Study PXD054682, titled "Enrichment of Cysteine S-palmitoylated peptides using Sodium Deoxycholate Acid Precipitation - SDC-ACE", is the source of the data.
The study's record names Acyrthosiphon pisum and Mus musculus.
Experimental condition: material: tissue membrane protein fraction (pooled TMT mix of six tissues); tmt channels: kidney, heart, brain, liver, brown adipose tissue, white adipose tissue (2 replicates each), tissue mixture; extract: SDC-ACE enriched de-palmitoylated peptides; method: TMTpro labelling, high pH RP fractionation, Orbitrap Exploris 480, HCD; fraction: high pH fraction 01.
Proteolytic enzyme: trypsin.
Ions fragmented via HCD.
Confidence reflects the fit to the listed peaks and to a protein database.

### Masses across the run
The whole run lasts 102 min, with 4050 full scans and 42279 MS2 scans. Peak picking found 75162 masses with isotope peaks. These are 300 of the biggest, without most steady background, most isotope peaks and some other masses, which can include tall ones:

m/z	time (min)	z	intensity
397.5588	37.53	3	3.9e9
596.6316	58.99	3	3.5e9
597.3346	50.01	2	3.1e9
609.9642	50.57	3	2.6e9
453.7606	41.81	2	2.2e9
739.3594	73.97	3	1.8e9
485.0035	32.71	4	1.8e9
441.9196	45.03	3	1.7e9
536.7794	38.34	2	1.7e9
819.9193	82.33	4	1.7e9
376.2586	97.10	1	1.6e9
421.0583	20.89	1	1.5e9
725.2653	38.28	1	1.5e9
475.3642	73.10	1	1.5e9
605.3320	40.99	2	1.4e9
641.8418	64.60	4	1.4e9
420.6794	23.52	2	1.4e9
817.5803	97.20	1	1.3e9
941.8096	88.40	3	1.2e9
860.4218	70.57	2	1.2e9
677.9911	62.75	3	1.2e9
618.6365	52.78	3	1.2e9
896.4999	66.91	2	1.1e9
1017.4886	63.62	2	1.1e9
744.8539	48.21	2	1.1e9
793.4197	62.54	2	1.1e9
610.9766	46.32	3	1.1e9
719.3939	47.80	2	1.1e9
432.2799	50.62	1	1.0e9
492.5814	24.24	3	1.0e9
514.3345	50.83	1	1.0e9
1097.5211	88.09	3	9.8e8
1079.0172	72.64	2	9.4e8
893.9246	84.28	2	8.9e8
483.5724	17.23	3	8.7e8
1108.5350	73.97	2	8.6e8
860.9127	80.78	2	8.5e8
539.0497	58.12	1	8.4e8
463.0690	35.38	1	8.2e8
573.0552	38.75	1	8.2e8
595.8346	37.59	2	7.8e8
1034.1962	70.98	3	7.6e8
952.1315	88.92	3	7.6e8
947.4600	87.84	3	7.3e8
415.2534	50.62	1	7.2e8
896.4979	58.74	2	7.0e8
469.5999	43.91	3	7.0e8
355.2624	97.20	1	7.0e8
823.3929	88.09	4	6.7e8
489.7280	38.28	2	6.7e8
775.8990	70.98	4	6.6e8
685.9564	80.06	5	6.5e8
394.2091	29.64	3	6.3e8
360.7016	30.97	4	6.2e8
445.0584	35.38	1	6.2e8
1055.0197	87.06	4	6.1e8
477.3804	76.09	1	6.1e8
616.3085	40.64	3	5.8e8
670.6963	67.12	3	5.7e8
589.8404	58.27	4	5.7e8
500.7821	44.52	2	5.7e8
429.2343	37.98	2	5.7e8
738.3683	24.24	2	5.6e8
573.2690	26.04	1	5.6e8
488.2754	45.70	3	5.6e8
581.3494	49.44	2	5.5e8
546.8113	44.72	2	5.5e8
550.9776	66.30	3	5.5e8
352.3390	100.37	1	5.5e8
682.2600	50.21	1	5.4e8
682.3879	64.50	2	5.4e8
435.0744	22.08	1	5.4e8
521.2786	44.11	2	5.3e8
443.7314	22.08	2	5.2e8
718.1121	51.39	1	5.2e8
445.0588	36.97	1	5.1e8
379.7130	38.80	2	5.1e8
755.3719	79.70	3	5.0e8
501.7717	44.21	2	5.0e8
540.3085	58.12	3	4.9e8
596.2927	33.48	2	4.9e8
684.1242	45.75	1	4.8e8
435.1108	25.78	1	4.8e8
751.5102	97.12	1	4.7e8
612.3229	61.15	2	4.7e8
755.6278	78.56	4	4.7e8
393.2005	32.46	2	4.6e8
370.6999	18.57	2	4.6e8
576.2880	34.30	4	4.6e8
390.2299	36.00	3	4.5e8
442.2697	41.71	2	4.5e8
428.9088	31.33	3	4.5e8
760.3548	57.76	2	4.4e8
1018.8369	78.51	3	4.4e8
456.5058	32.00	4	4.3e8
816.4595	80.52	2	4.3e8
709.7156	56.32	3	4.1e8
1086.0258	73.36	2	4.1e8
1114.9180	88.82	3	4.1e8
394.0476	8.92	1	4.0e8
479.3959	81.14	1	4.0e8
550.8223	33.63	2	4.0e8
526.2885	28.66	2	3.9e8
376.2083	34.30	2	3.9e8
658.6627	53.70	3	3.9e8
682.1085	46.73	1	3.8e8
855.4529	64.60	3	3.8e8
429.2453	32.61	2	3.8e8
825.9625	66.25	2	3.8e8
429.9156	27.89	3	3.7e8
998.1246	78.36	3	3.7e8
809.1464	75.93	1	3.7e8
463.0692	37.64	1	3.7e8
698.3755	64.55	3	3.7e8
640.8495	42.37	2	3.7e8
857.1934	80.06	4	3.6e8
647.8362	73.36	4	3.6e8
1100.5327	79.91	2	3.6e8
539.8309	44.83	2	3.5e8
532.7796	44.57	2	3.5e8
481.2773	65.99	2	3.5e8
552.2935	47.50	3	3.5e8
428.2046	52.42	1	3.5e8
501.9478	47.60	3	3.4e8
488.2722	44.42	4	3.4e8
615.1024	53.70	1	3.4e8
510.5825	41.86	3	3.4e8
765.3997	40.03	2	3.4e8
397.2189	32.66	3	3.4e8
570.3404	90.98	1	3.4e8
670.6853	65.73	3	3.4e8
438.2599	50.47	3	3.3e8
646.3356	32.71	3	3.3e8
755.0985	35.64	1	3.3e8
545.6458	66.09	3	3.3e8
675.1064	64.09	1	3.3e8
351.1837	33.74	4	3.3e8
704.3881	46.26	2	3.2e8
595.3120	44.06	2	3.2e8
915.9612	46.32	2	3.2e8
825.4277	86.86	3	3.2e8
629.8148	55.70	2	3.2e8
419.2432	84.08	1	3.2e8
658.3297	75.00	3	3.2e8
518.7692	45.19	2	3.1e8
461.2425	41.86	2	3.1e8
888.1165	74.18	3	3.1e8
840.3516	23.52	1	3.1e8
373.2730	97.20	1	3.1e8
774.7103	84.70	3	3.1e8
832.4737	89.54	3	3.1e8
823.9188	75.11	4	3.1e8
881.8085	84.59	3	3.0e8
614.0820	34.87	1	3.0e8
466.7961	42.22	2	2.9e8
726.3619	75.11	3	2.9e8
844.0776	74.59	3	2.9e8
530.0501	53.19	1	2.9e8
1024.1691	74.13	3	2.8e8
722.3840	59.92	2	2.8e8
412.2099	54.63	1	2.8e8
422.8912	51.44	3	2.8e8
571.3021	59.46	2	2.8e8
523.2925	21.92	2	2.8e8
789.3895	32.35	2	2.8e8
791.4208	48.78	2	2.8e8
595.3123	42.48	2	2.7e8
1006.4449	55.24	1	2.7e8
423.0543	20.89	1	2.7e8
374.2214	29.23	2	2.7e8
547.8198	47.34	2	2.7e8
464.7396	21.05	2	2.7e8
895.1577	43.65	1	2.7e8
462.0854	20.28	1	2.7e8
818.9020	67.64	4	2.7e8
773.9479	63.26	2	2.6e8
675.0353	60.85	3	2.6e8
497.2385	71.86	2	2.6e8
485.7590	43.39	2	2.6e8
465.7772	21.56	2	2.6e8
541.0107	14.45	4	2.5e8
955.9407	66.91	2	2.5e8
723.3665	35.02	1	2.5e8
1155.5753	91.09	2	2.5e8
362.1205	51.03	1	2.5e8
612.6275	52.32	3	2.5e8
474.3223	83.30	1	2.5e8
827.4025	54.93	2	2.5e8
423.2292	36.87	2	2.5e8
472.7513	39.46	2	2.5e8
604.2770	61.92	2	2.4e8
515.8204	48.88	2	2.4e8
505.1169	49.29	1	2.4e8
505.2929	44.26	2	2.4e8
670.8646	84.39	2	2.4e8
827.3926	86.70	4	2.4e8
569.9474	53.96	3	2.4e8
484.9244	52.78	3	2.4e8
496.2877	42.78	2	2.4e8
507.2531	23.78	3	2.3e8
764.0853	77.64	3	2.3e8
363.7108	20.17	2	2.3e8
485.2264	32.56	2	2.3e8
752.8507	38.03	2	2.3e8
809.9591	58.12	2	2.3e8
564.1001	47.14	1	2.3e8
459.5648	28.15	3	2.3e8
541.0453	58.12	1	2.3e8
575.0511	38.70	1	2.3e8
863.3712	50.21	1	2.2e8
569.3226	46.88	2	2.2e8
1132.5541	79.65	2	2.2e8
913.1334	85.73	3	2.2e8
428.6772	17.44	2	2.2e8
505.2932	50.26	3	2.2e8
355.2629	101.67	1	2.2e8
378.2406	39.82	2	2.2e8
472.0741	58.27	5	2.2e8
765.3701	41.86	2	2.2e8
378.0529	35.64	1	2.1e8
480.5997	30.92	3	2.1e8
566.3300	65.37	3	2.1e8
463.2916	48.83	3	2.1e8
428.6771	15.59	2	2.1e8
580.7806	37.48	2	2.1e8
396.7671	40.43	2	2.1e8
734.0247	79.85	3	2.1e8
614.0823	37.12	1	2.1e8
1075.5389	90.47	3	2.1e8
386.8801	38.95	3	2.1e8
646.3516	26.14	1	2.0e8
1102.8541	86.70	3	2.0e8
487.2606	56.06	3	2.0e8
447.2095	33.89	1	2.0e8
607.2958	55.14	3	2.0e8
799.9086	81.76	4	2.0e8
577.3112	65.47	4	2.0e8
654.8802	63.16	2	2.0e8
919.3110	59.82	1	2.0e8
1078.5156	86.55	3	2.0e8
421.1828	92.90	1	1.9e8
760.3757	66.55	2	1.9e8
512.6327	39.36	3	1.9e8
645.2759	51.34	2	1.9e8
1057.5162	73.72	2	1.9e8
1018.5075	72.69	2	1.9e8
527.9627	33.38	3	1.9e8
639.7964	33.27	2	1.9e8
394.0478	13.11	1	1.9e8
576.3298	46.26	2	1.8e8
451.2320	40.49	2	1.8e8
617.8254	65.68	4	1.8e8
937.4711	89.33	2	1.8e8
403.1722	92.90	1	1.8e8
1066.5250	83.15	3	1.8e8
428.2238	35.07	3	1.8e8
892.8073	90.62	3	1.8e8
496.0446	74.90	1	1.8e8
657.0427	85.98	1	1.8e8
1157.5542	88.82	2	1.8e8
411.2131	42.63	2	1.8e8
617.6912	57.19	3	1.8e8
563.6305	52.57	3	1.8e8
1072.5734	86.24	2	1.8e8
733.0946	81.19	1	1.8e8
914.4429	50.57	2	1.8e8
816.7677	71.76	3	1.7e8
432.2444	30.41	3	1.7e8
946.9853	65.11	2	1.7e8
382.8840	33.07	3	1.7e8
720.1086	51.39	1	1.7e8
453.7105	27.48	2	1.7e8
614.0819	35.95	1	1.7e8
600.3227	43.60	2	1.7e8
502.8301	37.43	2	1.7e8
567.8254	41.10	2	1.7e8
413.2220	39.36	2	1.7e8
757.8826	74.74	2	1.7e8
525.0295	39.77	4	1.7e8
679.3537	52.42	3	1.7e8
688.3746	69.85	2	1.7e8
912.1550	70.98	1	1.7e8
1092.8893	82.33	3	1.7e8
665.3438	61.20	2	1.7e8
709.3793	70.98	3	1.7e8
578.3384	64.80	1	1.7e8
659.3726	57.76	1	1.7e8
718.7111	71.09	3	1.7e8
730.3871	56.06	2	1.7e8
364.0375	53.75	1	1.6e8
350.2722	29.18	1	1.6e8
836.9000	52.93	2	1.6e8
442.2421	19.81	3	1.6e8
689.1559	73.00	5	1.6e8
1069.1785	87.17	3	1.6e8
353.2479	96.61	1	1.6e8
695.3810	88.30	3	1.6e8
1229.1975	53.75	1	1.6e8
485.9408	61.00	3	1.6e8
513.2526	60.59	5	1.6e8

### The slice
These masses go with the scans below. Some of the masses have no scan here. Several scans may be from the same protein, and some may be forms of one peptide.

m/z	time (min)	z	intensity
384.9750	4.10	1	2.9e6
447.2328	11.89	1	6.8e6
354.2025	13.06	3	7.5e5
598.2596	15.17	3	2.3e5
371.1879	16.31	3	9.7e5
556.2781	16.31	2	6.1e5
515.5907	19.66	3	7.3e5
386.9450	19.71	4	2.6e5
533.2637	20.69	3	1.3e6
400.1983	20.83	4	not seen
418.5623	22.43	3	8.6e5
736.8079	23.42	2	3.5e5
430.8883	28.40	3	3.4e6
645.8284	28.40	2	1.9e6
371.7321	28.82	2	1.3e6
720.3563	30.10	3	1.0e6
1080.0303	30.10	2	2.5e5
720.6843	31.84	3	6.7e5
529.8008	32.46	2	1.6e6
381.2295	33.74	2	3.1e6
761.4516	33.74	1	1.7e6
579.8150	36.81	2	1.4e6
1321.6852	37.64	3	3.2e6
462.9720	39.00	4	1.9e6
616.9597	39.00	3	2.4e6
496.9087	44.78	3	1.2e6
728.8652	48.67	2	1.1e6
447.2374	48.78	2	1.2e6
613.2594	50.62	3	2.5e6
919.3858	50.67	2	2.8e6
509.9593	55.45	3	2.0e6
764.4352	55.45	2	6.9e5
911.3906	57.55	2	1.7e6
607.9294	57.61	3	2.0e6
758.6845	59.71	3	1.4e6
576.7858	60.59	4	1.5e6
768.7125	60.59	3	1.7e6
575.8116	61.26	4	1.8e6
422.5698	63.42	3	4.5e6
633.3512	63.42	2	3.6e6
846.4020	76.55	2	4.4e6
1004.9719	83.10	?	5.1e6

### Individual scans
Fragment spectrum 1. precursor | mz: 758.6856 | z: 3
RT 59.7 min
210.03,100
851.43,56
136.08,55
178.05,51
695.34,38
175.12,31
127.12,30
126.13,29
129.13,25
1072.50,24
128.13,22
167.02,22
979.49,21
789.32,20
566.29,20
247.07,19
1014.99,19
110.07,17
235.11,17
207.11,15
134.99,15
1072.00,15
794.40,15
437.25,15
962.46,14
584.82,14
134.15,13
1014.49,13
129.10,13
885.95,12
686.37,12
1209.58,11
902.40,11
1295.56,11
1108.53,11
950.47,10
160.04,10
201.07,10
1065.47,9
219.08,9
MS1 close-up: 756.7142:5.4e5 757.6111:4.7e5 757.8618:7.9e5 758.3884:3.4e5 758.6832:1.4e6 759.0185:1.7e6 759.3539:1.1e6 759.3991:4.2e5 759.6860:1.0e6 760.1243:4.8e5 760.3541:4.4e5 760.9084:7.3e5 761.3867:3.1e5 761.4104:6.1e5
Likeliest peptide: MDEEQRIYTEQGVEEYVR - secure, 99%
Peaks accounted for:
* 136.08 = Imm-Y
* 175.12 = y1
* 219.08 = a2
* 247.07 = b2
* 437.25 = y3
* 566.29 = y4
* 695.34 = y5
* 789.32 = b6
* 794.40 = y6
* 851.43 = y7
* 902.40 = b7
* 962.46 = y8-NH3
* 979.49 = y8
* 1014.49 = y16++
* 1014.99 = y16++ M+1
* 1065.47 = b8
* 1072.00 = y17++
* 1072.50 = y17++ M+1
* 1108.53 = y9
* 1209.58 = y10
* 1295.56 = b10

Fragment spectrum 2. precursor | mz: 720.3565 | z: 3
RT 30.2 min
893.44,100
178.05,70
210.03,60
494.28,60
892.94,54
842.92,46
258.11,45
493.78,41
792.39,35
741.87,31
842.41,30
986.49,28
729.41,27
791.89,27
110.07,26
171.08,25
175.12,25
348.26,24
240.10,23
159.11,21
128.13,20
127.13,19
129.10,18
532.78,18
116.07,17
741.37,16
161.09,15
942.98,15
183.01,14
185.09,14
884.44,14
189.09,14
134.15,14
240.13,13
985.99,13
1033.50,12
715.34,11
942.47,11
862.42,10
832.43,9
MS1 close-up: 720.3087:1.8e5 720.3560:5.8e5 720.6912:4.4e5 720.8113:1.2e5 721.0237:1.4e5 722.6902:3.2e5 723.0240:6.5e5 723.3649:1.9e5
Likeliest peptide: STSVTTTSSASVTTTSNASGRR - probable, 90%
Peaks accounted for:
* 161.09 = a2
* 171.08 = b2-H2O
* 175.12 = y1
* 189.09 = b2
* 258.11 = b3-H2O
* 741.37 = y15++
* 791.89 = y16++
* 792.39 = y16++ M+1
* 842.41 = y17++
* 842.92 = y17++ M+1
* 892.94 = y18++
* 893.44 = y18++ M+1
* 942.47 = y19++
* 942.98 = y19++ M+1
* 985.99 = y20++
* 986.49 = y20++ M+1
* 1033.50 = y10-NH3

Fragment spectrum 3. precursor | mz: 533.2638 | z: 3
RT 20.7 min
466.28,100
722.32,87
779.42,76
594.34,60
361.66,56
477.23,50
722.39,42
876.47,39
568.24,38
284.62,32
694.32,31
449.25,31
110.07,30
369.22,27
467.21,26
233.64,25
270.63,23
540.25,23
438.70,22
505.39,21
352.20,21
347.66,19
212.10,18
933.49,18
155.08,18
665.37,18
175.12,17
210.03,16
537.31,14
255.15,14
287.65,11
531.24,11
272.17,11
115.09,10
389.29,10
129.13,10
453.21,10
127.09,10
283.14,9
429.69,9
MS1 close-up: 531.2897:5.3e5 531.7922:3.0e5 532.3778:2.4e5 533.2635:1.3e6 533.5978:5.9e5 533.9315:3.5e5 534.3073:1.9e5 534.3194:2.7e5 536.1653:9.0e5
Likeliest peptide: HRGGC(cam)PGPGGAGAPPPR - secure, 99%
Peaks accounted for:
* 110.07 = Imm-H
* 127.09 = internal PG-CO
* 155.08 = internal PG
* 175.12 = y1
* 212.10 = internal GPG
* 233.64 = y4++
* 255.15 = y2-NH3
* 272.17 = y2
* 283.14 = internal PGGA
* 284.62 = b5++
* 352.20 = y3-NH3
* 361.66 = b7++
* 369.22 = y3
* 429.69 = b9-H2O++
* 438.70 = b9++
* 449.25 = y4-NH3
* 466.28 = y4
* 467.21 = b10++
* 531.24 = b12++
* 537.31 = y5
* 540.25 = a5
* 568.24 = b5
* 594.34 = y6
* 665.37 = y7
* 694.32 = a7
* 722.32 = b7
* 722.39 = y8
* 779.42 = y9
* 876.47 = y10
* 933.49 = y11

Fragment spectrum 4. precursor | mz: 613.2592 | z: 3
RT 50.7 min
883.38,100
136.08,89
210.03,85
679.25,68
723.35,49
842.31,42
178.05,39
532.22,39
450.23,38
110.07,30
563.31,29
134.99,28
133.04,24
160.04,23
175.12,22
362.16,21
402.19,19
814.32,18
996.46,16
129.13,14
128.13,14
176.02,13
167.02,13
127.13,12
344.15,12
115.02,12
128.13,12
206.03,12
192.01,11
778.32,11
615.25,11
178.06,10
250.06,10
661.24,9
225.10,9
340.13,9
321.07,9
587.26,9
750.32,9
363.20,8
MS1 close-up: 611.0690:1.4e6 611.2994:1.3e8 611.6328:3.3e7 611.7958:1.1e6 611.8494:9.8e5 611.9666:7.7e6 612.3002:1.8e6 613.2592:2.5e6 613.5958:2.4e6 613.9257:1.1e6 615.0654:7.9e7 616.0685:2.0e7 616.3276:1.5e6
Likeliest peptide: HSYSGM(ox)YLC(cam)C(cam)LSTSR - secure, 99%
Peaks accounted for:
* 110.07 = Imm-H
* 133.04 = Imm-C(cam)
* 136.08 = Imm-Y
* 175.12 = y1
* 225.10 = b2
* 321.07 = internal C(cam)C(cam)
* 340.13 = b6++
* 363.20 = y3
* 450.23 = y4
* 532.22 = b5
* 563.31 = y5
* 615.25 = b6-CH4SO
* 661.24 = b6-H2O
* 679.25 = b6
* 723.35 = y6
* 778.32 = b7-CH4SO
* 814.32 = a7
* 842.31 = b7
* 883.38 = y7
* 996.46 = y8

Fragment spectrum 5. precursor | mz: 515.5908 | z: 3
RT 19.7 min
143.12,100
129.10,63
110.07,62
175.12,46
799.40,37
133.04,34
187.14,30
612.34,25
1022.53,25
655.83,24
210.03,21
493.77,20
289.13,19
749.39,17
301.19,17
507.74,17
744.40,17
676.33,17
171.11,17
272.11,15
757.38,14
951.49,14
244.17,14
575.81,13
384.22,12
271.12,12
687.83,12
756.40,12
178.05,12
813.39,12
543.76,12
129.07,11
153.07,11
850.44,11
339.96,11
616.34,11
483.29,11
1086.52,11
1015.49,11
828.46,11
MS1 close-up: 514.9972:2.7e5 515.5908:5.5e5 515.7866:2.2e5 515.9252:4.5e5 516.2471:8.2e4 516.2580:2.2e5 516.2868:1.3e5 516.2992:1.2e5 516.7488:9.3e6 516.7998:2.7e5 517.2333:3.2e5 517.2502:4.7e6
Likeliest peptide: AVC(cam)KATTHEVM(ox)GPK - secure, 99%
Peaks accounted for:
* 110.07 = Imm-H
* 129.10 = y1-H2O
* 133.04 = Imm-C(cam)
* 143.12 = a2
* 171.11 = b2
* 244.17 = y2
* 301.19 = y3
* 384.22 = y4-CH4SO
* 483.29 = y5-CH4SO
* 543.76 = y10++
* 612.34 = y6-CH4SO
* 655.83 = y12-CH4SO++
* 676.33 = y6
* 687.83 = y12++
* 749.39 = y7-CH4SO
* 813.39 = y7
* 850.44 = y8-CH4SO
* 951.49 = y9-CH4SO
* 1015.49 = y9
* 1022.53 = y10-CH4SO
* 1086.52 = y10

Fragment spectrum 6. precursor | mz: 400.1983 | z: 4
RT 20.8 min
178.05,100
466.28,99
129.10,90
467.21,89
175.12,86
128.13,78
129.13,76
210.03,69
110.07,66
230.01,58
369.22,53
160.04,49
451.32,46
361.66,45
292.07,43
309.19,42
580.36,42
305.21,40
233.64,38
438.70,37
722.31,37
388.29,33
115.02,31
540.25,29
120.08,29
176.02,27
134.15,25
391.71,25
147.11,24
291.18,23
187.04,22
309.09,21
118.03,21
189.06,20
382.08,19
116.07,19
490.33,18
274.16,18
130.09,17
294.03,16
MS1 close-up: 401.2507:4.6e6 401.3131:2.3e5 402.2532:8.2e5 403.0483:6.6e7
The same neutral mass as scan 3, in a different charge state and at about the same time. Recurring here: that scan's b7, b7++, b9++, b10++, y1, y3, y4 and y4++.
Likeliest peptide: HRGGC(cam)PGPGGAGAPPPR - probable, 90%
Peaks accounted for:
* 110.07 = Imm-H
* 175.12 = y1
* 233.64 = y4++
* 361.66 = b7++
* 369.22 = y3
* 438.70 = b9++
* 466.28 = y4
* 467.21 = b10++
* 722.31 = b7

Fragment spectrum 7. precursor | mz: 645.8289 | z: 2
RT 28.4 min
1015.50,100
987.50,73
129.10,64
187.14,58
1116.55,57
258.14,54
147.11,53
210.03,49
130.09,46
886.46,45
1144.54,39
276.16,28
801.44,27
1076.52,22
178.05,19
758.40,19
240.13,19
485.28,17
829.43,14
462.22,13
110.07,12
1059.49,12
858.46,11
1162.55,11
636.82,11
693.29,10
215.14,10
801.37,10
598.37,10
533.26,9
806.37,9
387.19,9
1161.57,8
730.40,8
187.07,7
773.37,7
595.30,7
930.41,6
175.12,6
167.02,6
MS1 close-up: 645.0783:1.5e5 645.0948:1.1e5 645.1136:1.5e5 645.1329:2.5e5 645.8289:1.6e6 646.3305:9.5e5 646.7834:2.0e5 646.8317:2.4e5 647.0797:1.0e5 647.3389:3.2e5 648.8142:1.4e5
Likeliest peptide: TLNRLC(cam)AGEEK - secure, 99%
Peaks accounted for:
* 129.10 = y1-H2O
* 130.09 = y1-NH3
* 147.11 = y1
* 187.07 = internal GE
* 187.14 = a2
* 215.14 = b2
* 258.14 = y2-H2O
* 276.16 = y2
* 387.19 = y3-H2O
* 462.22 = y4
* 485.28 = b4
* 533.26 = y5
* 595.30 = y10++
* 598.37 = b5
* 636.82 = precursor-H2O++
* 693.29 = y6
* 730.40 = a6
* 758.40 = b6
* 801.44 = a7
* 806.37 = y7
* 829.43 = b7
* 858.46 = a8
* 886.46 = b8
* 987.50 = a9
* 1015.50 = b9
* 1059.49 = y9-NH3
* 1076.52 = y9
* 1116.55 = a10
* 1144.54 = b10

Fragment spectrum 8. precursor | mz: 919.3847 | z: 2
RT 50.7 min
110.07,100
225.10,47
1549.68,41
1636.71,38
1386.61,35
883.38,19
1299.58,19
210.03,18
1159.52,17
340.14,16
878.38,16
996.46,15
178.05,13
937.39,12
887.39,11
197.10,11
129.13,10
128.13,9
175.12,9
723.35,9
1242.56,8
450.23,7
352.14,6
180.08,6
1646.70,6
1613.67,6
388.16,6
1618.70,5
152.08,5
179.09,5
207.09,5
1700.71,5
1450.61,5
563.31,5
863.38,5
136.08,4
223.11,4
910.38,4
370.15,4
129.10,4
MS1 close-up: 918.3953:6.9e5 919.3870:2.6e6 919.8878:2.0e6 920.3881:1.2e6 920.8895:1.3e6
The same neutral mass as scan 4, in a different charge state and at about the same time. Recurring here: scan 4's b2, y1, y4, y5, y6, y7 and y8.
Likeliest peptide: HSYSGM(ox)YLC(cam)C(cam)LSTSR - secure, 99%
Peaks accounted for:
* 110.07 = Imm-H
* 136.08 = Imm-Y
* 175.12 = y1
* 197.10 = a2
* 207.09 = b2-H2O
* 225.10 = b2
* 370.15 = b3-H2O
* 388.16 = b3
* 450.23 = y4
* 563.31 = y5
* 723.35 = y6
* 883.38 = y7
* 887.39 = precursor-CH4SO++
* 910.38 = precursor-H2O++
* 937.39 = b8-H2O
* 996.46 = y8
* 1159.52 = y9
* 1242.56 = y10-CH4SO
* 1299.58 = y11-CH4SO
* 1386.61 = y12-CH4SO
* 1450.61 = y12
* 1549.68 = y13-CH4SO
* 1613.67 = y13
* 1636.71 = y14-CH4SO
* 1700.71 = y14

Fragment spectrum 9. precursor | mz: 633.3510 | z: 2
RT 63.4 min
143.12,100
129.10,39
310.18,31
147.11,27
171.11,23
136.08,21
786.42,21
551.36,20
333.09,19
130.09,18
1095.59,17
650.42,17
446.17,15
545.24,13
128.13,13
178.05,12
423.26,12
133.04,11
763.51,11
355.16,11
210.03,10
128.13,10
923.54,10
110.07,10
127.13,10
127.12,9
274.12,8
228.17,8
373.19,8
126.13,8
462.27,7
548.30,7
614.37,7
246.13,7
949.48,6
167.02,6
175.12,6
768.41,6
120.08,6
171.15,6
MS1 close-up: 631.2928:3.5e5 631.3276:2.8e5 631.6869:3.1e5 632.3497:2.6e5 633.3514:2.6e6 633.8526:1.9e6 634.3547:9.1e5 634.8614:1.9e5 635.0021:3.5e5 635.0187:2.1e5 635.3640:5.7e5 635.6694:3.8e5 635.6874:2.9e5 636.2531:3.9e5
Likeliest peptide: GLGDC(cam)LVKIYK - secure, 99%
Peaks accounted for:
* 129.10 = y1-H2O
* 130.09 = y1-NH3
* 133.04 = Imm-C(cam)
* 136.08 = Imm-Y
* 143.12 = a2
* 147.11 = y1
* 171.11 = b2
* 228.17 = internal VK
* 246.13 = internal C(cam)L-CO
* 274.12 = internal C(cam)L
* 310.18 = y2
* 333.09 = internal GDC(cam)
* 373.19 = internal C(cam)LV
* 423.26 = y3
* 446.17 = internal LGDC(cam)
* 462.27 = y7++
* 548.30 = y9++
* 551.36 = y4
* 650.42 = y5
* 763.51 = y6
* 923.54 = y7
* 1095.59 = y9

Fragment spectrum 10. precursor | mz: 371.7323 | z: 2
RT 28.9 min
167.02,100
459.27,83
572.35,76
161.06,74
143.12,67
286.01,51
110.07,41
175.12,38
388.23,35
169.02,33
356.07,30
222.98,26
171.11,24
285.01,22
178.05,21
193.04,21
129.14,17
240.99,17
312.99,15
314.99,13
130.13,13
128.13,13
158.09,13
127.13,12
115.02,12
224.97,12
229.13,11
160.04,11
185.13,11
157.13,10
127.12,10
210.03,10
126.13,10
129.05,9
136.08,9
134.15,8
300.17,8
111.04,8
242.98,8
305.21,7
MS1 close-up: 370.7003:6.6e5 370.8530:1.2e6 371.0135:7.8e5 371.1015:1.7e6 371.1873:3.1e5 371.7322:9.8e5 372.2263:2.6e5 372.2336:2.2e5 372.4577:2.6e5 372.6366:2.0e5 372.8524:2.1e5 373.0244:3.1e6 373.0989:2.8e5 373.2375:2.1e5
Likeliest peptide: AVIAAAAR - probable, 95%
Peaks accounted for:
* 143.12 = a2
* 158.09 = y1-NH3
* 171.11 = b2
* 175.12 = y1
* 229.13 = y2-NH3
* 300.17 = y3-NH3
* 388.23 = y4
* 459.27 = y5
* 572.35 = y6

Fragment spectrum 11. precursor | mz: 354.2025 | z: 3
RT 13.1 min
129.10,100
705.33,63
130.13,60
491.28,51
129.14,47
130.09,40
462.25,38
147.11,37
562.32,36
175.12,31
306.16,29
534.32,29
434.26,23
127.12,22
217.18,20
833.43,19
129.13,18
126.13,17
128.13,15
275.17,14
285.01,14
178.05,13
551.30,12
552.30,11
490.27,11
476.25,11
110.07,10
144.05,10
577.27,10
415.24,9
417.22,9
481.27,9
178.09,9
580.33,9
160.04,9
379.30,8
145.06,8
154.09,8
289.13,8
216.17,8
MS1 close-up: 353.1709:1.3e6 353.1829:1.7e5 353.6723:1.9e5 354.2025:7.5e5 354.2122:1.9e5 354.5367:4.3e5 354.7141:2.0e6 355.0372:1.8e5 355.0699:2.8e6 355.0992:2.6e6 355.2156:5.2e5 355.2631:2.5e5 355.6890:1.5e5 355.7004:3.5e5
Likeliest peptide: VKKGADGVMR - secure, 99%
Peaks accounted for:
* 175.12 = y1
* 289.13 = y2-NH3
* 306.16 = y2
* 417.22 = y8++
* 462.25 = y4
* 481.27 = y9++
* 577.27 = y5
* 705.33 = y7
* 833.43 = y8

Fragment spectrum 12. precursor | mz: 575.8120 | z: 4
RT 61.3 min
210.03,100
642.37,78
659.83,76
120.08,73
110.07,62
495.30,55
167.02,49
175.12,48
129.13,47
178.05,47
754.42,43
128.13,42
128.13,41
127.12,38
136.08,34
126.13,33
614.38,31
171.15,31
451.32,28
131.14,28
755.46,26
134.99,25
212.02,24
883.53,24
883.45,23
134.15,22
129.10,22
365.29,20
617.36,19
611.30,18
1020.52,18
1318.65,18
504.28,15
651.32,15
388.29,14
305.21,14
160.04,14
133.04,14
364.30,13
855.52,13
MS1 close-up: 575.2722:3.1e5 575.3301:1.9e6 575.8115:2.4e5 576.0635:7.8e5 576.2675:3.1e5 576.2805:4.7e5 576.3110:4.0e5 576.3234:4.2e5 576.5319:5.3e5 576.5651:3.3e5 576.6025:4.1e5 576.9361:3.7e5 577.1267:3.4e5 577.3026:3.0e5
Likeliest peptide: RLPQFLQVPSNHEHIEVTR - secure, 99%
Peaks accounted for:
* 110.07 = Imm-H
* 120.08 = Imm-F
* 175.12 = y1
* 495.30 = b4
* 504.28 = y4
* 611.30 = y10++
* 614.38 = a5
* 617.36 = y5
* 642.37 = b5
* 651.32 = y11-NH3++
* 659.83 = y11++
* 754.42 = y6
* 755.46 = b6
* 1020.52 = y8
* 1318.65 = y11

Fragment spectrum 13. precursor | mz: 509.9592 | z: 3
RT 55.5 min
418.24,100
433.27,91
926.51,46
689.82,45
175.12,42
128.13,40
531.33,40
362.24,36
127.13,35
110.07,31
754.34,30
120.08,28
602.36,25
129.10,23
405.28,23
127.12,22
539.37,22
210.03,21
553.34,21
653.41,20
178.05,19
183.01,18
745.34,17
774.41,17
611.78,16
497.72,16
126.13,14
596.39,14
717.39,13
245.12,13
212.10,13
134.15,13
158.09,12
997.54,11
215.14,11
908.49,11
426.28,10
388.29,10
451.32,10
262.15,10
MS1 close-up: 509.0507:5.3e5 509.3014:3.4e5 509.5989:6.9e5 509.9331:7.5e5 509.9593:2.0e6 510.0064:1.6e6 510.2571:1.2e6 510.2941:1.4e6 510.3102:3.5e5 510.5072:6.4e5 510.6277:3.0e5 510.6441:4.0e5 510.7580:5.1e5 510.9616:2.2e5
Likeliest peptide: LRGVLGGTGDALGVSR - secure, 99%
Peaks accounted for:
* 158.09 = y1-NH3
* 175.12 = y1
* 245.12 = y2-NH3
* 262.15 = y2
* 418.24 = y4
* 426.28 = b4
* 531.33 = y5
* 539.37 = b5
* 596.39 = b6
* 602.36 = y6
* 653.41 = b7
* 717.39 = y7
* 774.41 = y8
* 908.49 = b10-H2O
* 926.51 = b10
* 997.54 = b11

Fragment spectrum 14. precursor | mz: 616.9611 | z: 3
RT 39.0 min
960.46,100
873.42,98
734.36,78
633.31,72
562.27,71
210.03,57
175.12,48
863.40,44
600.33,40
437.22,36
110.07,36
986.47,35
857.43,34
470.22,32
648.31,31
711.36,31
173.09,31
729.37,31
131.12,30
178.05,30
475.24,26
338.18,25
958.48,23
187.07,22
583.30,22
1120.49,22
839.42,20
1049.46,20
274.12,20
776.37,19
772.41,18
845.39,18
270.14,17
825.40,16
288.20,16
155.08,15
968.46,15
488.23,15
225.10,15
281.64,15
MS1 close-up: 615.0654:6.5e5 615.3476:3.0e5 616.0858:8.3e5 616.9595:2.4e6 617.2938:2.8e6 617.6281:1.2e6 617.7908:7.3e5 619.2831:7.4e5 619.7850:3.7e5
Likeliest peptide: EAMRLQAGEETASHYR - secure, 99%
Peaks accounted for:
* 110.07 = Imm-H
* 173.09 = a2
* 175.12 = y1
* 187.07 = internal GE
* 225.10 = internal SH
* 281.64 = y4++
* 338.18 = y2
* 470.22 = b4-H2O
* 475.24 = y3
* 488.23 = b4
* 562.27 = y4
* 583.30 = b5-H2O
* 633.31 = y5
* 711.36 = b6-H2O
* 729.37 = b6
* 734.36 = y6
* 839.42 = b8-H2O
* 845.39 = y7-H2O
* 857.43 = b8
* 863.40 = y7
* 958.48 = a9
* 968.46 = b9-H2O
* 986.47 = b9
* 1049.46 = y9
* 1120.49 = y10

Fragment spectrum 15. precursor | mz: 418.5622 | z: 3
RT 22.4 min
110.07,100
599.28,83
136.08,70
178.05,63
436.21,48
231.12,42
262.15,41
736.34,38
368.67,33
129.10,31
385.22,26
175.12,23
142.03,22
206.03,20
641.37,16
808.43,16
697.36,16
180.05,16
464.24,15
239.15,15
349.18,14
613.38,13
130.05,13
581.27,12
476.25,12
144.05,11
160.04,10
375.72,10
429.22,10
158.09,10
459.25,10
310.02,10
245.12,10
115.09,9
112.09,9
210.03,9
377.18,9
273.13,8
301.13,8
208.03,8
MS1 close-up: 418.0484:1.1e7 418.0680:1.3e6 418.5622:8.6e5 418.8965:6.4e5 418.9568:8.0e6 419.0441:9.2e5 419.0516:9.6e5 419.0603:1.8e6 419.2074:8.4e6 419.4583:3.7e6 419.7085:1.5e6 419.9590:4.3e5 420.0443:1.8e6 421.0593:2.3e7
Likeliest peptide: SGQRVLHVDSR - secure, 98%
Peaks accounted for:
* 110.07 = Imm-H
* 112.09 = Imm-R-NH3
* 158.09 = y1-NH3
* 175.12 = y1
* 245.12 = a3
* 262.15 = y2
* 377.18 = y3
* 429.22 = b4
* 476.25 = y4
* 613.38 = a6
* 641.37 = b6
* 808.43 = y7-NH3

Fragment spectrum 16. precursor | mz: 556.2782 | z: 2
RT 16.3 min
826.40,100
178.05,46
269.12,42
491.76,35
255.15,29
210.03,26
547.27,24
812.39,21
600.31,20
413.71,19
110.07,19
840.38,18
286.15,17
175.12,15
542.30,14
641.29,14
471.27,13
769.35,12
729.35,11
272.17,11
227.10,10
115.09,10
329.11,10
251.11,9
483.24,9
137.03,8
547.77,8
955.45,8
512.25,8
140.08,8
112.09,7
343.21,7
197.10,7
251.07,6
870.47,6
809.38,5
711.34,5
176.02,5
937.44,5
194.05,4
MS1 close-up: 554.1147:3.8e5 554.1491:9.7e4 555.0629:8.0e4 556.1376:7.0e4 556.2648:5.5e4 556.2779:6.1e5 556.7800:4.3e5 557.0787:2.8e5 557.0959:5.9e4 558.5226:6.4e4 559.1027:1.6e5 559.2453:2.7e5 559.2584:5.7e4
Likeliest peptide: ERPEEQAPR - secure, 99%
Peaks accounted for:
* 112.09 = Imm-R-NH3
* 175.12 = y1
* 227.10 = internal PE
* 255.15 = y2-NH3
* 269.12 = b2-NH3
* 272.17 = y2
* 286.15 = b2
* 343.21 = y3
* 413.71 = y7++
* 471.27 = y4
* 483.24 = y8-NH3++
* 491.76 = y8++
* 512.25 = b4
* 547.27 = precursor-H2O++
* 547.77 = precursor-NH3++
* 600.31 = y5
* 641.29 = b5
* 711.34 = y6-H2O
* 729.35 = y6
* 769.35 = b6
* 809.38 = y7-NH3
* 812.39 = a7
* 826.40 = y7
* 840.38 = b7
* 937.44 = b8

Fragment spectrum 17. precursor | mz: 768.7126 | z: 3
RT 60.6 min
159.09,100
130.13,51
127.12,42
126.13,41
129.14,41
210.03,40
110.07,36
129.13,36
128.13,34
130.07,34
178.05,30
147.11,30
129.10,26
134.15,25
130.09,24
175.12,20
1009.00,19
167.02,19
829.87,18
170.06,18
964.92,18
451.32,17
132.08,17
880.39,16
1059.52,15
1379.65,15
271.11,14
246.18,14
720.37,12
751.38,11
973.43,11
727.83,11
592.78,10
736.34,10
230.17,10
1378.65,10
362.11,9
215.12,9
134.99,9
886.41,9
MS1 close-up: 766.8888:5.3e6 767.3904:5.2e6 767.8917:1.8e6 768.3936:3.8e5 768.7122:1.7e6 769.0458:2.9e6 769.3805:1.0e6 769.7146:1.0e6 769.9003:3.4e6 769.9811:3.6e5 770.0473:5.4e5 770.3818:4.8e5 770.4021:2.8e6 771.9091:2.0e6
Likeliest peptide: WTTEQQQRFHEIC(cam)SNLVK - probable, 90%
Peaks accounted for:
* 110.07 = Imm-H
* 129.10 = y1-H2O
* 130.09 = y1-NH3
* 147.11 = y1
* 159.09 = Imm-W
* 246.18 = y2
* 362.11 = internal C(cam)SN
* 720.37 = y6
* 727.83 = b11-NH3++
* 736.34 = b11++
* 964.92 = b15-NH3++
* 973.43 = b15++
* 1009.00 = y16++
* 1059.52 = y17++

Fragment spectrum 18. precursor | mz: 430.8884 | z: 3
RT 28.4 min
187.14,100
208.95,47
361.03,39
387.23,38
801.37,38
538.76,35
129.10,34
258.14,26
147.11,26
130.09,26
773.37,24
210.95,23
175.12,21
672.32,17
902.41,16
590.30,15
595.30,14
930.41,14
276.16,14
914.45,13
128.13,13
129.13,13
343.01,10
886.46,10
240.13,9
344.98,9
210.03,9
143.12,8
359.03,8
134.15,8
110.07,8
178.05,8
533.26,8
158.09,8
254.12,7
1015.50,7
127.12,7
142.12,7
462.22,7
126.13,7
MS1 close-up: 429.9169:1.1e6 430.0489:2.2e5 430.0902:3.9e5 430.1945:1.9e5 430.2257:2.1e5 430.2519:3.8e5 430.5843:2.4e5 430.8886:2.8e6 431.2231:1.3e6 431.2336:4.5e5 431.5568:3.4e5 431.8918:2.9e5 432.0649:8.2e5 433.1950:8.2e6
Same neutral mass as scan 7, at another charge and at about the same time. Recurring here: scan 7's b8, b9, y1, y2, y4, y5 and y10++.
Likeliest peptide: TLNRLC(cam)AGEEK - secure, 99%
Peaks accounted for:
* 129.10 = y1-H2O
* 130.09 = y1-NH3
* 147.11 = y1
* 187.14 = a2
* 258.14 = y2-H2O
* 276.16 = y2
* 462.22 = y4
* 533.26 = y5
* 538.76 = y9++
* 595.30 = y10++
* 886.46 = b8
* 1015.50 = b9

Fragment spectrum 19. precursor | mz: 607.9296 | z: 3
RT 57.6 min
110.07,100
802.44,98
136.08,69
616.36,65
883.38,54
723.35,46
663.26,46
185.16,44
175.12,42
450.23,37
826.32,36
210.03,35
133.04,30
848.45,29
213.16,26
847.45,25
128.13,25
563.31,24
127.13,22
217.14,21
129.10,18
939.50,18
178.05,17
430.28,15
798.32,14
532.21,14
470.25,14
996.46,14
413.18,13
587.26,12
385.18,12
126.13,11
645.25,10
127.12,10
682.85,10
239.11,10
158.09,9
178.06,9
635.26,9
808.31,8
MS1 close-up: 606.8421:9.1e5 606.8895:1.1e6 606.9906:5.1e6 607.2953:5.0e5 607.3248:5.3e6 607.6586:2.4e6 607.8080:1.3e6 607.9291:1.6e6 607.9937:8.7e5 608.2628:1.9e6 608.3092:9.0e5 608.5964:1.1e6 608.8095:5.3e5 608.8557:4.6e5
Compared with scan 8, the neutral mass is about 15.99 Da lighter. Recurring here: that scan's y1, y4, y5, y6, y7 and y8.
Likeliest peptide: HSYSGMYLC(cam)C(cam)LSTSR - secure, 99%
Peaks accounted for:
* 110.07 = Imm-H
* 133.04 = Imm-C(cam)
* 136.08 = Imm-Y
* 158.09 = y1-NH3
* 175.12 = y1
* 450.23 = y4
* 532.21 = b5
* 563.31 = y5
* 635.26 = a6
* 645.25 = b6-H2O
* 663.26 = b6
* 723.35 = y6
* 798.32 = a7
* 808.31 = b7-H2O
* 826.32 = b7
* 883.38 = y7
* 996.46 = y8
Another precursor seems to contribute: SSTHWWLAAR [z=2] - b4 413.18, y4 430.28, y5 616.36, y6 802.44, y7 939.50

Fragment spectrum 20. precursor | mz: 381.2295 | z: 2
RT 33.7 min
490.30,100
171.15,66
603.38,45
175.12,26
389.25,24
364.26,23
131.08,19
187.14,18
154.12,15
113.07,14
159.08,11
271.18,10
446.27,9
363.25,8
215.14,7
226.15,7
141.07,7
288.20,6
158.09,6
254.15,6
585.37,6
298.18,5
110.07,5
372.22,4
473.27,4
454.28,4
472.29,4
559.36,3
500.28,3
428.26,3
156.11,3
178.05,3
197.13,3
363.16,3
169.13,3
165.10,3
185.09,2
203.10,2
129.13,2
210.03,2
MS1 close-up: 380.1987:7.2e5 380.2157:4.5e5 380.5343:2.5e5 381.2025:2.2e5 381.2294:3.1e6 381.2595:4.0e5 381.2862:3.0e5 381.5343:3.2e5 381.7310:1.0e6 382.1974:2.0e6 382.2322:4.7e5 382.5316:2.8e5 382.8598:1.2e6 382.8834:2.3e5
Likeliest peptide: GTITTLR - secure, 99%
Peaks accounted for:
* 131.08 = a2
* 141.07 = b2-H2O
* 158.09 = y1-NH3
* 159.08 = b2
* 175.12 = y1
* 185.09 = internal TT-H2O
* 187.14 = internal TI-CO
* 197.13 = internal TI-H2O
* 203.10 = internal TT
* 215.14 = internal TI
* 254.15 = b3-H2O
* 271.18 = y2-NH3
* 288.20 = y2
* 372.22 = precursor-H2O++
* 389.25 = y3
* 472.29 = y4-H2O
* 473.27 = y4-NH3
* 490.30 = y4
* 585.37 = y5-H2O
* 603.38 = y5

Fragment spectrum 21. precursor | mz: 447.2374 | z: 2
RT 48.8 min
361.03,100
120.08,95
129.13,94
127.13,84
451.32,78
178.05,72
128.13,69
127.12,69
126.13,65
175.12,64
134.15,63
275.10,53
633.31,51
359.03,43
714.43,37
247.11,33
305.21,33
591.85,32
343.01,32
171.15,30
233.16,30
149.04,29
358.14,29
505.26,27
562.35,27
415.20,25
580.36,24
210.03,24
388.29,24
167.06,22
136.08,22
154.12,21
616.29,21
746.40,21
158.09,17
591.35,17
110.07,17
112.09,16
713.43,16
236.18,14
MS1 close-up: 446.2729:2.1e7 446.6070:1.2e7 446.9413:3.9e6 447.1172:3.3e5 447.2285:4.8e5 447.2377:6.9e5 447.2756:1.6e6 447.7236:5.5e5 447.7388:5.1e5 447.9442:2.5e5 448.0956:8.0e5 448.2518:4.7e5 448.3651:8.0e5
Likeliest peptide: FLQC(cam)LGR - secure, 98%
Peaks accounted for:
* 112.09 = Imm-R-NH3
* 120.08 = Imm-F
* 158.09 = y1-NH3
* 175.12 = y1
* 233.16 = a2
* 505.26 = y4
* 616.29 = y5-NH3
* 633.31 = y5
* 746.40 = y6

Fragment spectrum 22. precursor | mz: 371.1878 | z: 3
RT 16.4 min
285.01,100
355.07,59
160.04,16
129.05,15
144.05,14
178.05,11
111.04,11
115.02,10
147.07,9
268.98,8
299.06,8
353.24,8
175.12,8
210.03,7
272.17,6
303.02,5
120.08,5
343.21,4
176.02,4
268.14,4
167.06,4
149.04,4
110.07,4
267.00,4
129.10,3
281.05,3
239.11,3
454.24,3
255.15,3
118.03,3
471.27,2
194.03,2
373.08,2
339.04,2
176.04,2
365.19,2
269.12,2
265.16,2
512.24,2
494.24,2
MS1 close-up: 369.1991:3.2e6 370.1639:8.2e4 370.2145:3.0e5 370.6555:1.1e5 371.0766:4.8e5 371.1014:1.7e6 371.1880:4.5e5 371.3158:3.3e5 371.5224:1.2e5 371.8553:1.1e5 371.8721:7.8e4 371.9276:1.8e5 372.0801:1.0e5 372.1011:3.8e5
The same neutral mass as scan 16, in a different charge state and at about the same time. Shared peaks include that scan's b4, y1, y2, y3 and y4.
Likeliest peptide: ERPEEQAPR - probable, 90%
Peaks accounted for:
* 175.12 = y1
* 255.15 = y2-NH3
* 268.14 = b2-H2O
* 269.12 = b2-NH3
* 272.17 = y2
* 343.21 = y3
* 365.19 = b3-H2O
* 454.24 = y4-NH3
* 471.27 = y4
* 494.24 = b4-H2O
* 512.24 = b4

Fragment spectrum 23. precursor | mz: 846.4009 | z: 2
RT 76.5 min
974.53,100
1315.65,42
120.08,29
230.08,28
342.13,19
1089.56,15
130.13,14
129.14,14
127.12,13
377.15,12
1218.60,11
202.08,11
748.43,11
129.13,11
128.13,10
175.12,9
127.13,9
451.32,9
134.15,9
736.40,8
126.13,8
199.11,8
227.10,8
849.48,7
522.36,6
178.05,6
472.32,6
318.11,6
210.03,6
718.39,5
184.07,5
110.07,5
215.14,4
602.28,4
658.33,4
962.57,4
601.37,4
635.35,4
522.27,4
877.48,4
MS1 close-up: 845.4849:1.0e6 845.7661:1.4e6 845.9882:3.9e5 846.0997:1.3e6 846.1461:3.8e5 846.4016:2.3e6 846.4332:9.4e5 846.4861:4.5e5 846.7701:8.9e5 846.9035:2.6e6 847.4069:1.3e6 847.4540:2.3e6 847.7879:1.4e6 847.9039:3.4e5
Likeliest peptide: NDFPEDPEFEVVVR - secure, 99%
Peaks accounted for:
* 120.08 = Imm-F
* 175.12 = y1
* 199.11 = internal PE-CO
* 202.08 = a2
* 227.10 = internal PE
* 230.08 = b2
* 342.13 = internal PED
* 377.15 = b3
* 472.32 = y4
* 601.37 = y5
* 602.28 = internal PEFEV
* 658.33 = y11++
* 748.43 = y6
* 877.48 = y7
* 974.53 = y8
* 1089.56 = y9
* 1218.60 = y10
* 1315.65 = y11

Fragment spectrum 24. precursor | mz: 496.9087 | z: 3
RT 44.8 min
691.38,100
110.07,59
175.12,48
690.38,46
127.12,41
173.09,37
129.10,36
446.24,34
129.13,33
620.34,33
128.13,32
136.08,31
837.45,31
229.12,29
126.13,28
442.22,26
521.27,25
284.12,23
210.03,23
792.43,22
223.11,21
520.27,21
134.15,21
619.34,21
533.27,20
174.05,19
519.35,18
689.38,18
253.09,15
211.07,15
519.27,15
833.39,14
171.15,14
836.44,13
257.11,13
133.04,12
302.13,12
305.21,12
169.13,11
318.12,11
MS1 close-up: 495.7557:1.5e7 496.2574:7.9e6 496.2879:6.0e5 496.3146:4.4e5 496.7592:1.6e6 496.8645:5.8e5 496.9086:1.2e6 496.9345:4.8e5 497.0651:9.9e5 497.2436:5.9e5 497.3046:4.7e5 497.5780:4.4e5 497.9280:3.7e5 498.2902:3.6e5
Likeliest peptide: SYKPVYW(diox)SPSSR - outside chance, 35% or something unlisted - favoured, 65%
Peaks accounted for:
* 136.08 = Imm-Y
* 175.12 = y1
* 223.11 = a2
* 446.24 = y4
* 533.27 = y5

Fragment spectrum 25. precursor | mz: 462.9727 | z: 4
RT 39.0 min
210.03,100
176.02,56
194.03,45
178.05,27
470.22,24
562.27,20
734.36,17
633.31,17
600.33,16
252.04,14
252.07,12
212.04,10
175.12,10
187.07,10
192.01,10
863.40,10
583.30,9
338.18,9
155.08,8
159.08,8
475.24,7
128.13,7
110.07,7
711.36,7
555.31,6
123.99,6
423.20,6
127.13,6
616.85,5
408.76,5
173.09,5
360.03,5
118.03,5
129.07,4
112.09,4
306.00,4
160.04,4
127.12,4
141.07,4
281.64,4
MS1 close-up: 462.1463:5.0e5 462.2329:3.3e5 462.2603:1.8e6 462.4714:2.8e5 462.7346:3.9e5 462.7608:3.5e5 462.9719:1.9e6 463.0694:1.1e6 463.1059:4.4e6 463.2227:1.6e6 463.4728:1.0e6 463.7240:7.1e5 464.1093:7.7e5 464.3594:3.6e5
The same neutral mass as scan 14, at another charge and at about the same time. Recurring here: scan 14's y1, y2, y3, y4, y4++, y5, y6 and y7.
Likeliest peptide: EAMRLQAGEETASHYR - probable, 90%
Peaks accounted for:
* 110.07 = Imm-H
* 112.09 = Imm-R-NH3
* 173.09 = a2
* 175.12 = y1
* 281.64 = y4++
* 338.18 = y2
* 423.20 = y7-H2O++
* 470.22 = b4-H2O
* 475.24 = y3
* 562.27 = y4
* 583.30 = b5-H2O
* 633.31 = y5
* 711.36 = b6-H2O
* 734.36 = y6
* 863.40 = y7

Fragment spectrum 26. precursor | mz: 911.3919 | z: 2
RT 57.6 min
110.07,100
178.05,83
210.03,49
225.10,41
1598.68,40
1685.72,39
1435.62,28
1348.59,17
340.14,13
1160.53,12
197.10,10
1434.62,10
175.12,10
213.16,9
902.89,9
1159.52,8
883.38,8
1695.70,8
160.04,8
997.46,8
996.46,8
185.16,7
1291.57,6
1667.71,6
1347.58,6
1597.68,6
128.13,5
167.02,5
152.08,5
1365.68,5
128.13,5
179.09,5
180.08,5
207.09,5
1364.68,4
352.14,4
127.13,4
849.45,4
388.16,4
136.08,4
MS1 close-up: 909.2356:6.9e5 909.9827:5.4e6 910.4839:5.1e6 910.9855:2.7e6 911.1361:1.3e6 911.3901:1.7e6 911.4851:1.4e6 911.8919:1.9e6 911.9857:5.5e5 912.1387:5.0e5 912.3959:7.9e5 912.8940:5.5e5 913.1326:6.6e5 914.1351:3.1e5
Same neutral mass as scan 19, in a different charge state and at about the same time. Shared peaks include that scan's y1, y7 and y8.
Likeliest peptide: HSYSGMYLC(cam)C(cam)LSTSR - secure, 99%
Peaks accounted for:
* 110.07 = Imm-H
* 136.08 = Imm-Y
* 175.12 = y1
* 197.10 = a2
* 207.09 = b2-H2O
* 225.10 = b2
* 388.16 = b3
* 883.38 = y7
* 996.46 = y8
* 997.46 = y8 M+1
* 1159.52 = y9
* 1347.58 = y11
* 1434.62 = y12
* 1597.68 = y13

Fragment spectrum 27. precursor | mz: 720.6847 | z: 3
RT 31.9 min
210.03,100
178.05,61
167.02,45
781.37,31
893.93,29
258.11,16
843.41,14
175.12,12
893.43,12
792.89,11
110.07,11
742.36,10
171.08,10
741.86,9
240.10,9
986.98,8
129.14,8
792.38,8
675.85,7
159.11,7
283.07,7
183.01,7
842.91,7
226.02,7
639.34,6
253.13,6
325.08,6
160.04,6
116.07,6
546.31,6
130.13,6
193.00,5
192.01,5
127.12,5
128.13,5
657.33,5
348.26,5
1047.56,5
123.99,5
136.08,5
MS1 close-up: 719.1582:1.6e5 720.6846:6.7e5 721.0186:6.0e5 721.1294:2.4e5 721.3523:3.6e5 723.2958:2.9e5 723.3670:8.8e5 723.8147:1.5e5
Relative to scan 2, this peptide measures about 0.98 Da heavier. Shared peaks include that scan's y1. Shifted by that mass, divided by the ion's charge: scan 2's y15++ to 741.86, y16++ to 792.38, y17++ to 842.91, y18++ to 893.43.
Likeliest peptide: STSVTTTSSASVTTTSN(deam)ASGRR - favoured, 80% or something unlisted - outside chance, 20%
Peaks accounted for:
* 171.08 = b2-H2O
* 175.12 = y1
* 258.11 = b3-H2O
* 546.31 = y5
* 741.86 = y15++
* 742.36 = y15++ M+1
* 792.38 = y16++
* 792.89 = y16++ M+1
* 842.91 = y17++
* 893.43 = y18++

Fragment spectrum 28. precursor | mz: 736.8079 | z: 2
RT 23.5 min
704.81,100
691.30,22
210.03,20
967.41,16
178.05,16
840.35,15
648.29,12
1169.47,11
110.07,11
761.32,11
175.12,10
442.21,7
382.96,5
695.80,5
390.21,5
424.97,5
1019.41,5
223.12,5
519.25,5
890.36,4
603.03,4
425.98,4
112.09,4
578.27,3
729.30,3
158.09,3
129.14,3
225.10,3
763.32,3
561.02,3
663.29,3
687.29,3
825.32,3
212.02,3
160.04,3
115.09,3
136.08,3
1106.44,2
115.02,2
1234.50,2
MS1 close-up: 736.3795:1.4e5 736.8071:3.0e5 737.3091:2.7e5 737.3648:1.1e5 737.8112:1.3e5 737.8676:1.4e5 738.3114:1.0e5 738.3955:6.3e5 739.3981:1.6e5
Likeliest peptide: M(ox)RSDGFDEESQR - secure, 99%
Peaks accounted for:
* 112.09 = Imm-R-NH3
* 158.09 = y1-NH3
* 175.12 = y1
* 390.21 = y3
* 442.21 = b4-CH4SO
* 519.25 = y4
* 648.29 = y5
* 663.29 = y11++
* 704.81 = precursor-CH4SO++
* 761.32 = b7-CH4SO
* 763.32 = y6
* 825.32 = b7
* 890.36 = b8-CH4SO
* 967.41 = y8
* 1019.41 = b9-CH4SO
* 1106.44 = b10-CH4SO
* 1169.47 = y10
* 1234.50 = b11-CH4SO

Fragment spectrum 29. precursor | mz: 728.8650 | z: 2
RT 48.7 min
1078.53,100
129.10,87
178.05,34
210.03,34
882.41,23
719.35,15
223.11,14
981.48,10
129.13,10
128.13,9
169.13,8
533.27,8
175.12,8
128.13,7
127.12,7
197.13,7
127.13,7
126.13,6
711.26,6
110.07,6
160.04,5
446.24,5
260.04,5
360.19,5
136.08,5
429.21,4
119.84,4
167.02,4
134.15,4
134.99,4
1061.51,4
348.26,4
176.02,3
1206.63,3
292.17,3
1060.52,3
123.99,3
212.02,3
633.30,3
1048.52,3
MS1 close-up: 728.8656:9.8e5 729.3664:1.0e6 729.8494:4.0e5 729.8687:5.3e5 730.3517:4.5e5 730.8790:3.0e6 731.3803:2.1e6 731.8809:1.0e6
Likeliest peptide: SYKPVYWSPSSR - secure, 99%
Peaks accounted for:
* 136.08 = Imm-Y
* 169.13 = internal PV-CO
* 175.12 = y1
* 197.13 = internal PV
* 223.11 = a2
* 292.17 = internal YK
* 360.19 = internal PVY
* 429.21 = y4-NH3
* 446.24 = y4
* 533.27 = y5
* 633.30 = internal PVYWS
* 719.35 = y6
* 882.41 = y7
* 981.48 = y8
* 1060.52 = y9-H2O
* 1061.51 = y9-NH3
* 1078.53 = y9
* 1206.63 = y10

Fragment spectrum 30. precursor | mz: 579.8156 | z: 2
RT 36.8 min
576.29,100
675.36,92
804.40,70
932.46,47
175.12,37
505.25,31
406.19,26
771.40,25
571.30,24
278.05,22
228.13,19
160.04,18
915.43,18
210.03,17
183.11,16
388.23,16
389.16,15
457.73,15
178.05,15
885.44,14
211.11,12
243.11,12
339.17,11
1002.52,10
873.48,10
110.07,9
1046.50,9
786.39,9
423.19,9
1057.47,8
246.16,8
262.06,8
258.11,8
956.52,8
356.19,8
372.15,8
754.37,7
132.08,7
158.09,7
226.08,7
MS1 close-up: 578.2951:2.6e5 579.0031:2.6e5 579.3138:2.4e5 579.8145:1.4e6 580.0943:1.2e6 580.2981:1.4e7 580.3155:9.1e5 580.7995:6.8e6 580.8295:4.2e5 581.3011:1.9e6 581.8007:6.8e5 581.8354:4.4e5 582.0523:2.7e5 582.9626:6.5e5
Likeliest peptide: RELGSLDNVR - secure, 99%
Peaks accounted for:
* 158.09 = y1-NH3
* 175.12 = y1
* 388.23 = y3
* 571.30 = precursor-NH3++
* 754.37 = b7-NH3
* 771.40 = b7
* 873.48 = y8
* 885.44 = b8
* 1002.52 = y9
Another precursor seems to contribute: LNQEVAVC(cam)AR [z=2] - b2 228.13, y2 246.16, b3 356.19, y3 406.19, y4 505.25, y5 576.29, y6 675.36, y7 804.40, y8 932.46, y9 1046.50

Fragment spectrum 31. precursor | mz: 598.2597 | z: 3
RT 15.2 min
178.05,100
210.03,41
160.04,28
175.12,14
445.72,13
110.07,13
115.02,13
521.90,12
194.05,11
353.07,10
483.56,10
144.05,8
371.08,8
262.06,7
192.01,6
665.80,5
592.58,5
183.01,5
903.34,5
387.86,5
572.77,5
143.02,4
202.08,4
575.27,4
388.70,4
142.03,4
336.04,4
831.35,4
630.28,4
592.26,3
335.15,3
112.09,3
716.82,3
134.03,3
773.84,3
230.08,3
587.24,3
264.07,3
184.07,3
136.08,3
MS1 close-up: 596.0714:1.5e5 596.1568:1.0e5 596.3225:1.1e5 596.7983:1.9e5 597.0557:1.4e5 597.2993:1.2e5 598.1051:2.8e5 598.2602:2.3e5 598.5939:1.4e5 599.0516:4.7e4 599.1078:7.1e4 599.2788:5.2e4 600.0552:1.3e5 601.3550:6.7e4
Likeliest peptide: NDDTADRDNPSTC(cam)RR - probable, 90%
Peaks accounted for:
* 112.09 = Imm-R-NH3
* 175.12 = y1
* 202.08 = a2
* 230.08 = b2
* 388.70 = y6++
* 445.72 = y7++
* 483.56 = y12+++
* 521.90 = y13+++
* 572.77 = y9-NH3++
* 575.27 = y4-NH3
* 592.26 = precursor-H2O+++
* 592.58 = precursor-NH3+++
* 630.28 = y10-NH3++
* 665.80 = y11-NH3++
* 773.84 = y13-NH3++
* 831.35 = y14-NH3++
* 903.34 = b8

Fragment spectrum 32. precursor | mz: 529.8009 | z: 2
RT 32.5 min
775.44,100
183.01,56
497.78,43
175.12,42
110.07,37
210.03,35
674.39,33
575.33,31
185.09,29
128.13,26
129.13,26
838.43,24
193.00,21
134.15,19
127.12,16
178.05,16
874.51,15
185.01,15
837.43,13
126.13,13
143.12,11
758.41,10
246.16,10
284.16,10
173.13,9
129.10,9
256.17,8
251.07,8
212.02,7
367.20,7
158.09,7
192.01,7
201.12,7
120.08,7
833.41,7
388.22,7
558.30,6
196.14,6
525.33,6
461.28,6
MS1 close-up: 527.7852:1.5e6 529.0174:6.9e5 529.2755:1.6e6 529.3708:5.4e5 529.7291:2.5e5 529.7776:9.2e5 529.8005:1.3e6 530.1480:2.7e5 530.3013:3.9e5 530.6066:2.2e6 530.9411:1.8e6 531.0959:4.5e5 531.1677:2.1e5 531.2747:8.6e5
Likeliest peptide: (ac)-AAVTVNSAKR - secure, 99%
Peaks accounted for:
* 158.09 = y1-NH3
* 173.13 = internal VT-CO
* 175.12 = y1
* 185.09 = b2
* 201.12 = internal VT
* 256.17 = a3
* 284.16 = b3
* 367.20 = b4-H2O
* 388.22 = y7++
* 461.28 = y4
* 558.30 = y5-NH3
* 575.33 = y5
* 674.39 = y6
* 758.41 = y7-NH3
* 775.44 = y7
* 874.51 = y8

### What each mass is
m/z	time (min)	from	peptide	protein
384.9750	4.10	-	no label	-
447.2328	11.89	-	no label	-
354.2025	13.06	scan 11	VKKGADGVMR	Snap91
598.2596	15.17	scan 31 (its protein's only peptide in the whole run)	NDDTADRDNPSTC(cam)RR	Uap1l1 (rests on one peptide)
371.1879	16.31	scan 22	ERPEEQAPR	Ryr2
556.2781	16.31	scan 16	ERPEEQAPR	Ryr2
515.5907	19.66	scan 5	AVC(cam)KATTHEVM(ox)GPK	Snap91
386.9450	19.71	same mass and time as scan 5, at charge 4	AVC(cam)KATTHEVM(ox)GPK	Snap91
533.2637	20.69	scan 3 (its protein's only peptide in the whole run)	HRGGC(cam)PGPGGAGAPPPR	Cds1 (rests on one peptide)
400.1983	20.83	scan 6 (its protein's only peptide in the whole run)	HRGGC(cam)PGPGGAGAPPPR	Cds1 (rests on one peptide)
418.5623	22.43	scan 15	SGQRVLHVDSR	Chm (or a close relative)
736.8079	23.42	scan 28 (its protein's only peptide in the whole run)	M(ox)RSDGFDEESQR	Nkapd1 (rests on one peptide)
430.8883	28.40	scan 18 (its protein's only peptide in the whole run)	TLNRLC(cam)AGEEK	Atp11c (rests on one peptide)
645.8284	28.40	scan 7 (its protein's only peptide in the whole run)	TLNRLC(cam)AGEEK	Atp11c (rests on one peptide)
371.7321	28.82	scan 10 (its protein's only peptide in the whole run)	AVIAAAAR	Vangl2 (rests on one peptide)
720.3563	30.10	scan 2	STSVTTTSSASVTTTSNASGRR	-
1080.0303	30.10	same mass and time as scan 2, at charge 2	STSVTTTSSASVTTTSNASGRR	-
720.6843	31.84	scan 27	STSVTTTSSASVTTTSN(deam)ASGRR (uncertain)	-
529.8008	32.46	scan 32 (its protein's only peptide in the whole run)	(ac)-AAVTVNSAKR	Mthfs (rests on one peptide)
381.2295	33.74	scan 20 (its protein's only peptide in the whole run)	GTITTLR	Tmem135 (rests on one peptide)
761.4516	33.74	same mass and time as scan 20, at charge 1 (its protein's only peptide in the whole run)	GTITTLR	Tmem135 (rests on one peptide)
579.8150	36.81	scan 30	RELGSLDNVR	Blvra
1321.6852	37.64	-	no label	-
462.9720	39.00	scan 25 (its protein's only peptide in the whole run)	EAMRLQAGEETASHYR	Ncdn (rests on one peptide)
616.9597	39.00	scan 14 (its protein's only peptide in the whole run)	EAMRLQAGEETASHYR	Ncdn (rests on one peptide)
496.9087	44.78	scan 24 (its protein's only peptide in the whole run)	SYKPVYW(diox)SPSSR (only a guess)	Iars2, if the peptide is right (rests on one peptide)
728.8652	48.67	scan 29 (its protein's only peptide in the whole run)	SYKPVYWSPSSR	Iars2 (rests on one peptide)
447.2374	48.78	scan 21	FLQC(cam)LGR	Chm (or a close relative)
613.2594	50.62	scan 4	HSYSGM(ox)YLC(cam)C(cam)LSTSR	Ryr2
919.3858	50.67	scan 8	HSYSGM(ox)YLC(cam)C(cam)LSTSR	Ryr2
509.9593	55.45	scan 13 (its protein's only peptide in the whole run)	LRGVLGGTGDALGVSR	Pex6 (rests on one peptide)
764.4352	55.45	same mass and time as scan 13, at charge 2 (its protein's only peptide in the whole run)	LRGVLGGTGDALGVSR	Pex6 (rests on one peptide)
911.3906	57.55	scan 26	HSYSGMYLC(cam)C(cam)LSTSR	Ryr2
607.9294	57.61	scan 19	HSYSGMYLC(cam)C(cam)LSTSR	Ryr2
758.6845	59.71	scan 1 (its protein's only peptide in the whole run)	MDEEQRIYTEQGVEEYVR	Nt5c1a (rests on one peptide)
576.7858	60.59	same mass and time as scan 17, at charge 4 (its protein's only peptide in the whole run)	WTTEQQQRFHEIC(cam)SNLVK	Arl6ip1 (rests on one peptide)
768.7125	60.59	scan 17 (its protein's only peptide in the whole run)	WTTEQQQRFHEIC(cam)SNLVK	Arl6ip1 (rests on one peptide)
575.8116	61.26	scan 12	RLPQFLQVPSNHEHIEVTR	Ryr2
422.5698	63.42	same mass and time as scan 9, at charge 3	GLGDC(cam)LVKIYK	Slc25a5
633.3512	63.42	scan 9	GLGDC(cam)LVKIYK	Slc25a5
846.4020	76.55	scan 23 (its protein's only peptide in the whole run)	NDFPEDPEFEVVVR	Pi4k2a (rests on one peptide)
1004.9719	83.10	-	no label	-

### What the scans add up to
- Scans 4, 8, 12, 16, 19, 22 and 26: 3 peptides of Ryanodine receptor 2 (Ryr2, E9Q401). These scans cover residues 123-137, 1254-1272 and 4223-4231 of its 4966 residues.
- Scans 5 and 11: 2 peptides of Clathrin coat assembly protein AP180 (Snap91, Q61548). These scans cover residues 25-38 and 148-157 of its 901 residues.
- Scans 15 and 21: 2 peptides of Rab proteins geranylgeranyltransferase component A 1 (Chm, Q9QXG2). These scans cover residues 30-40 and 373-379 of its 665 residues. Each could also come from a close relative.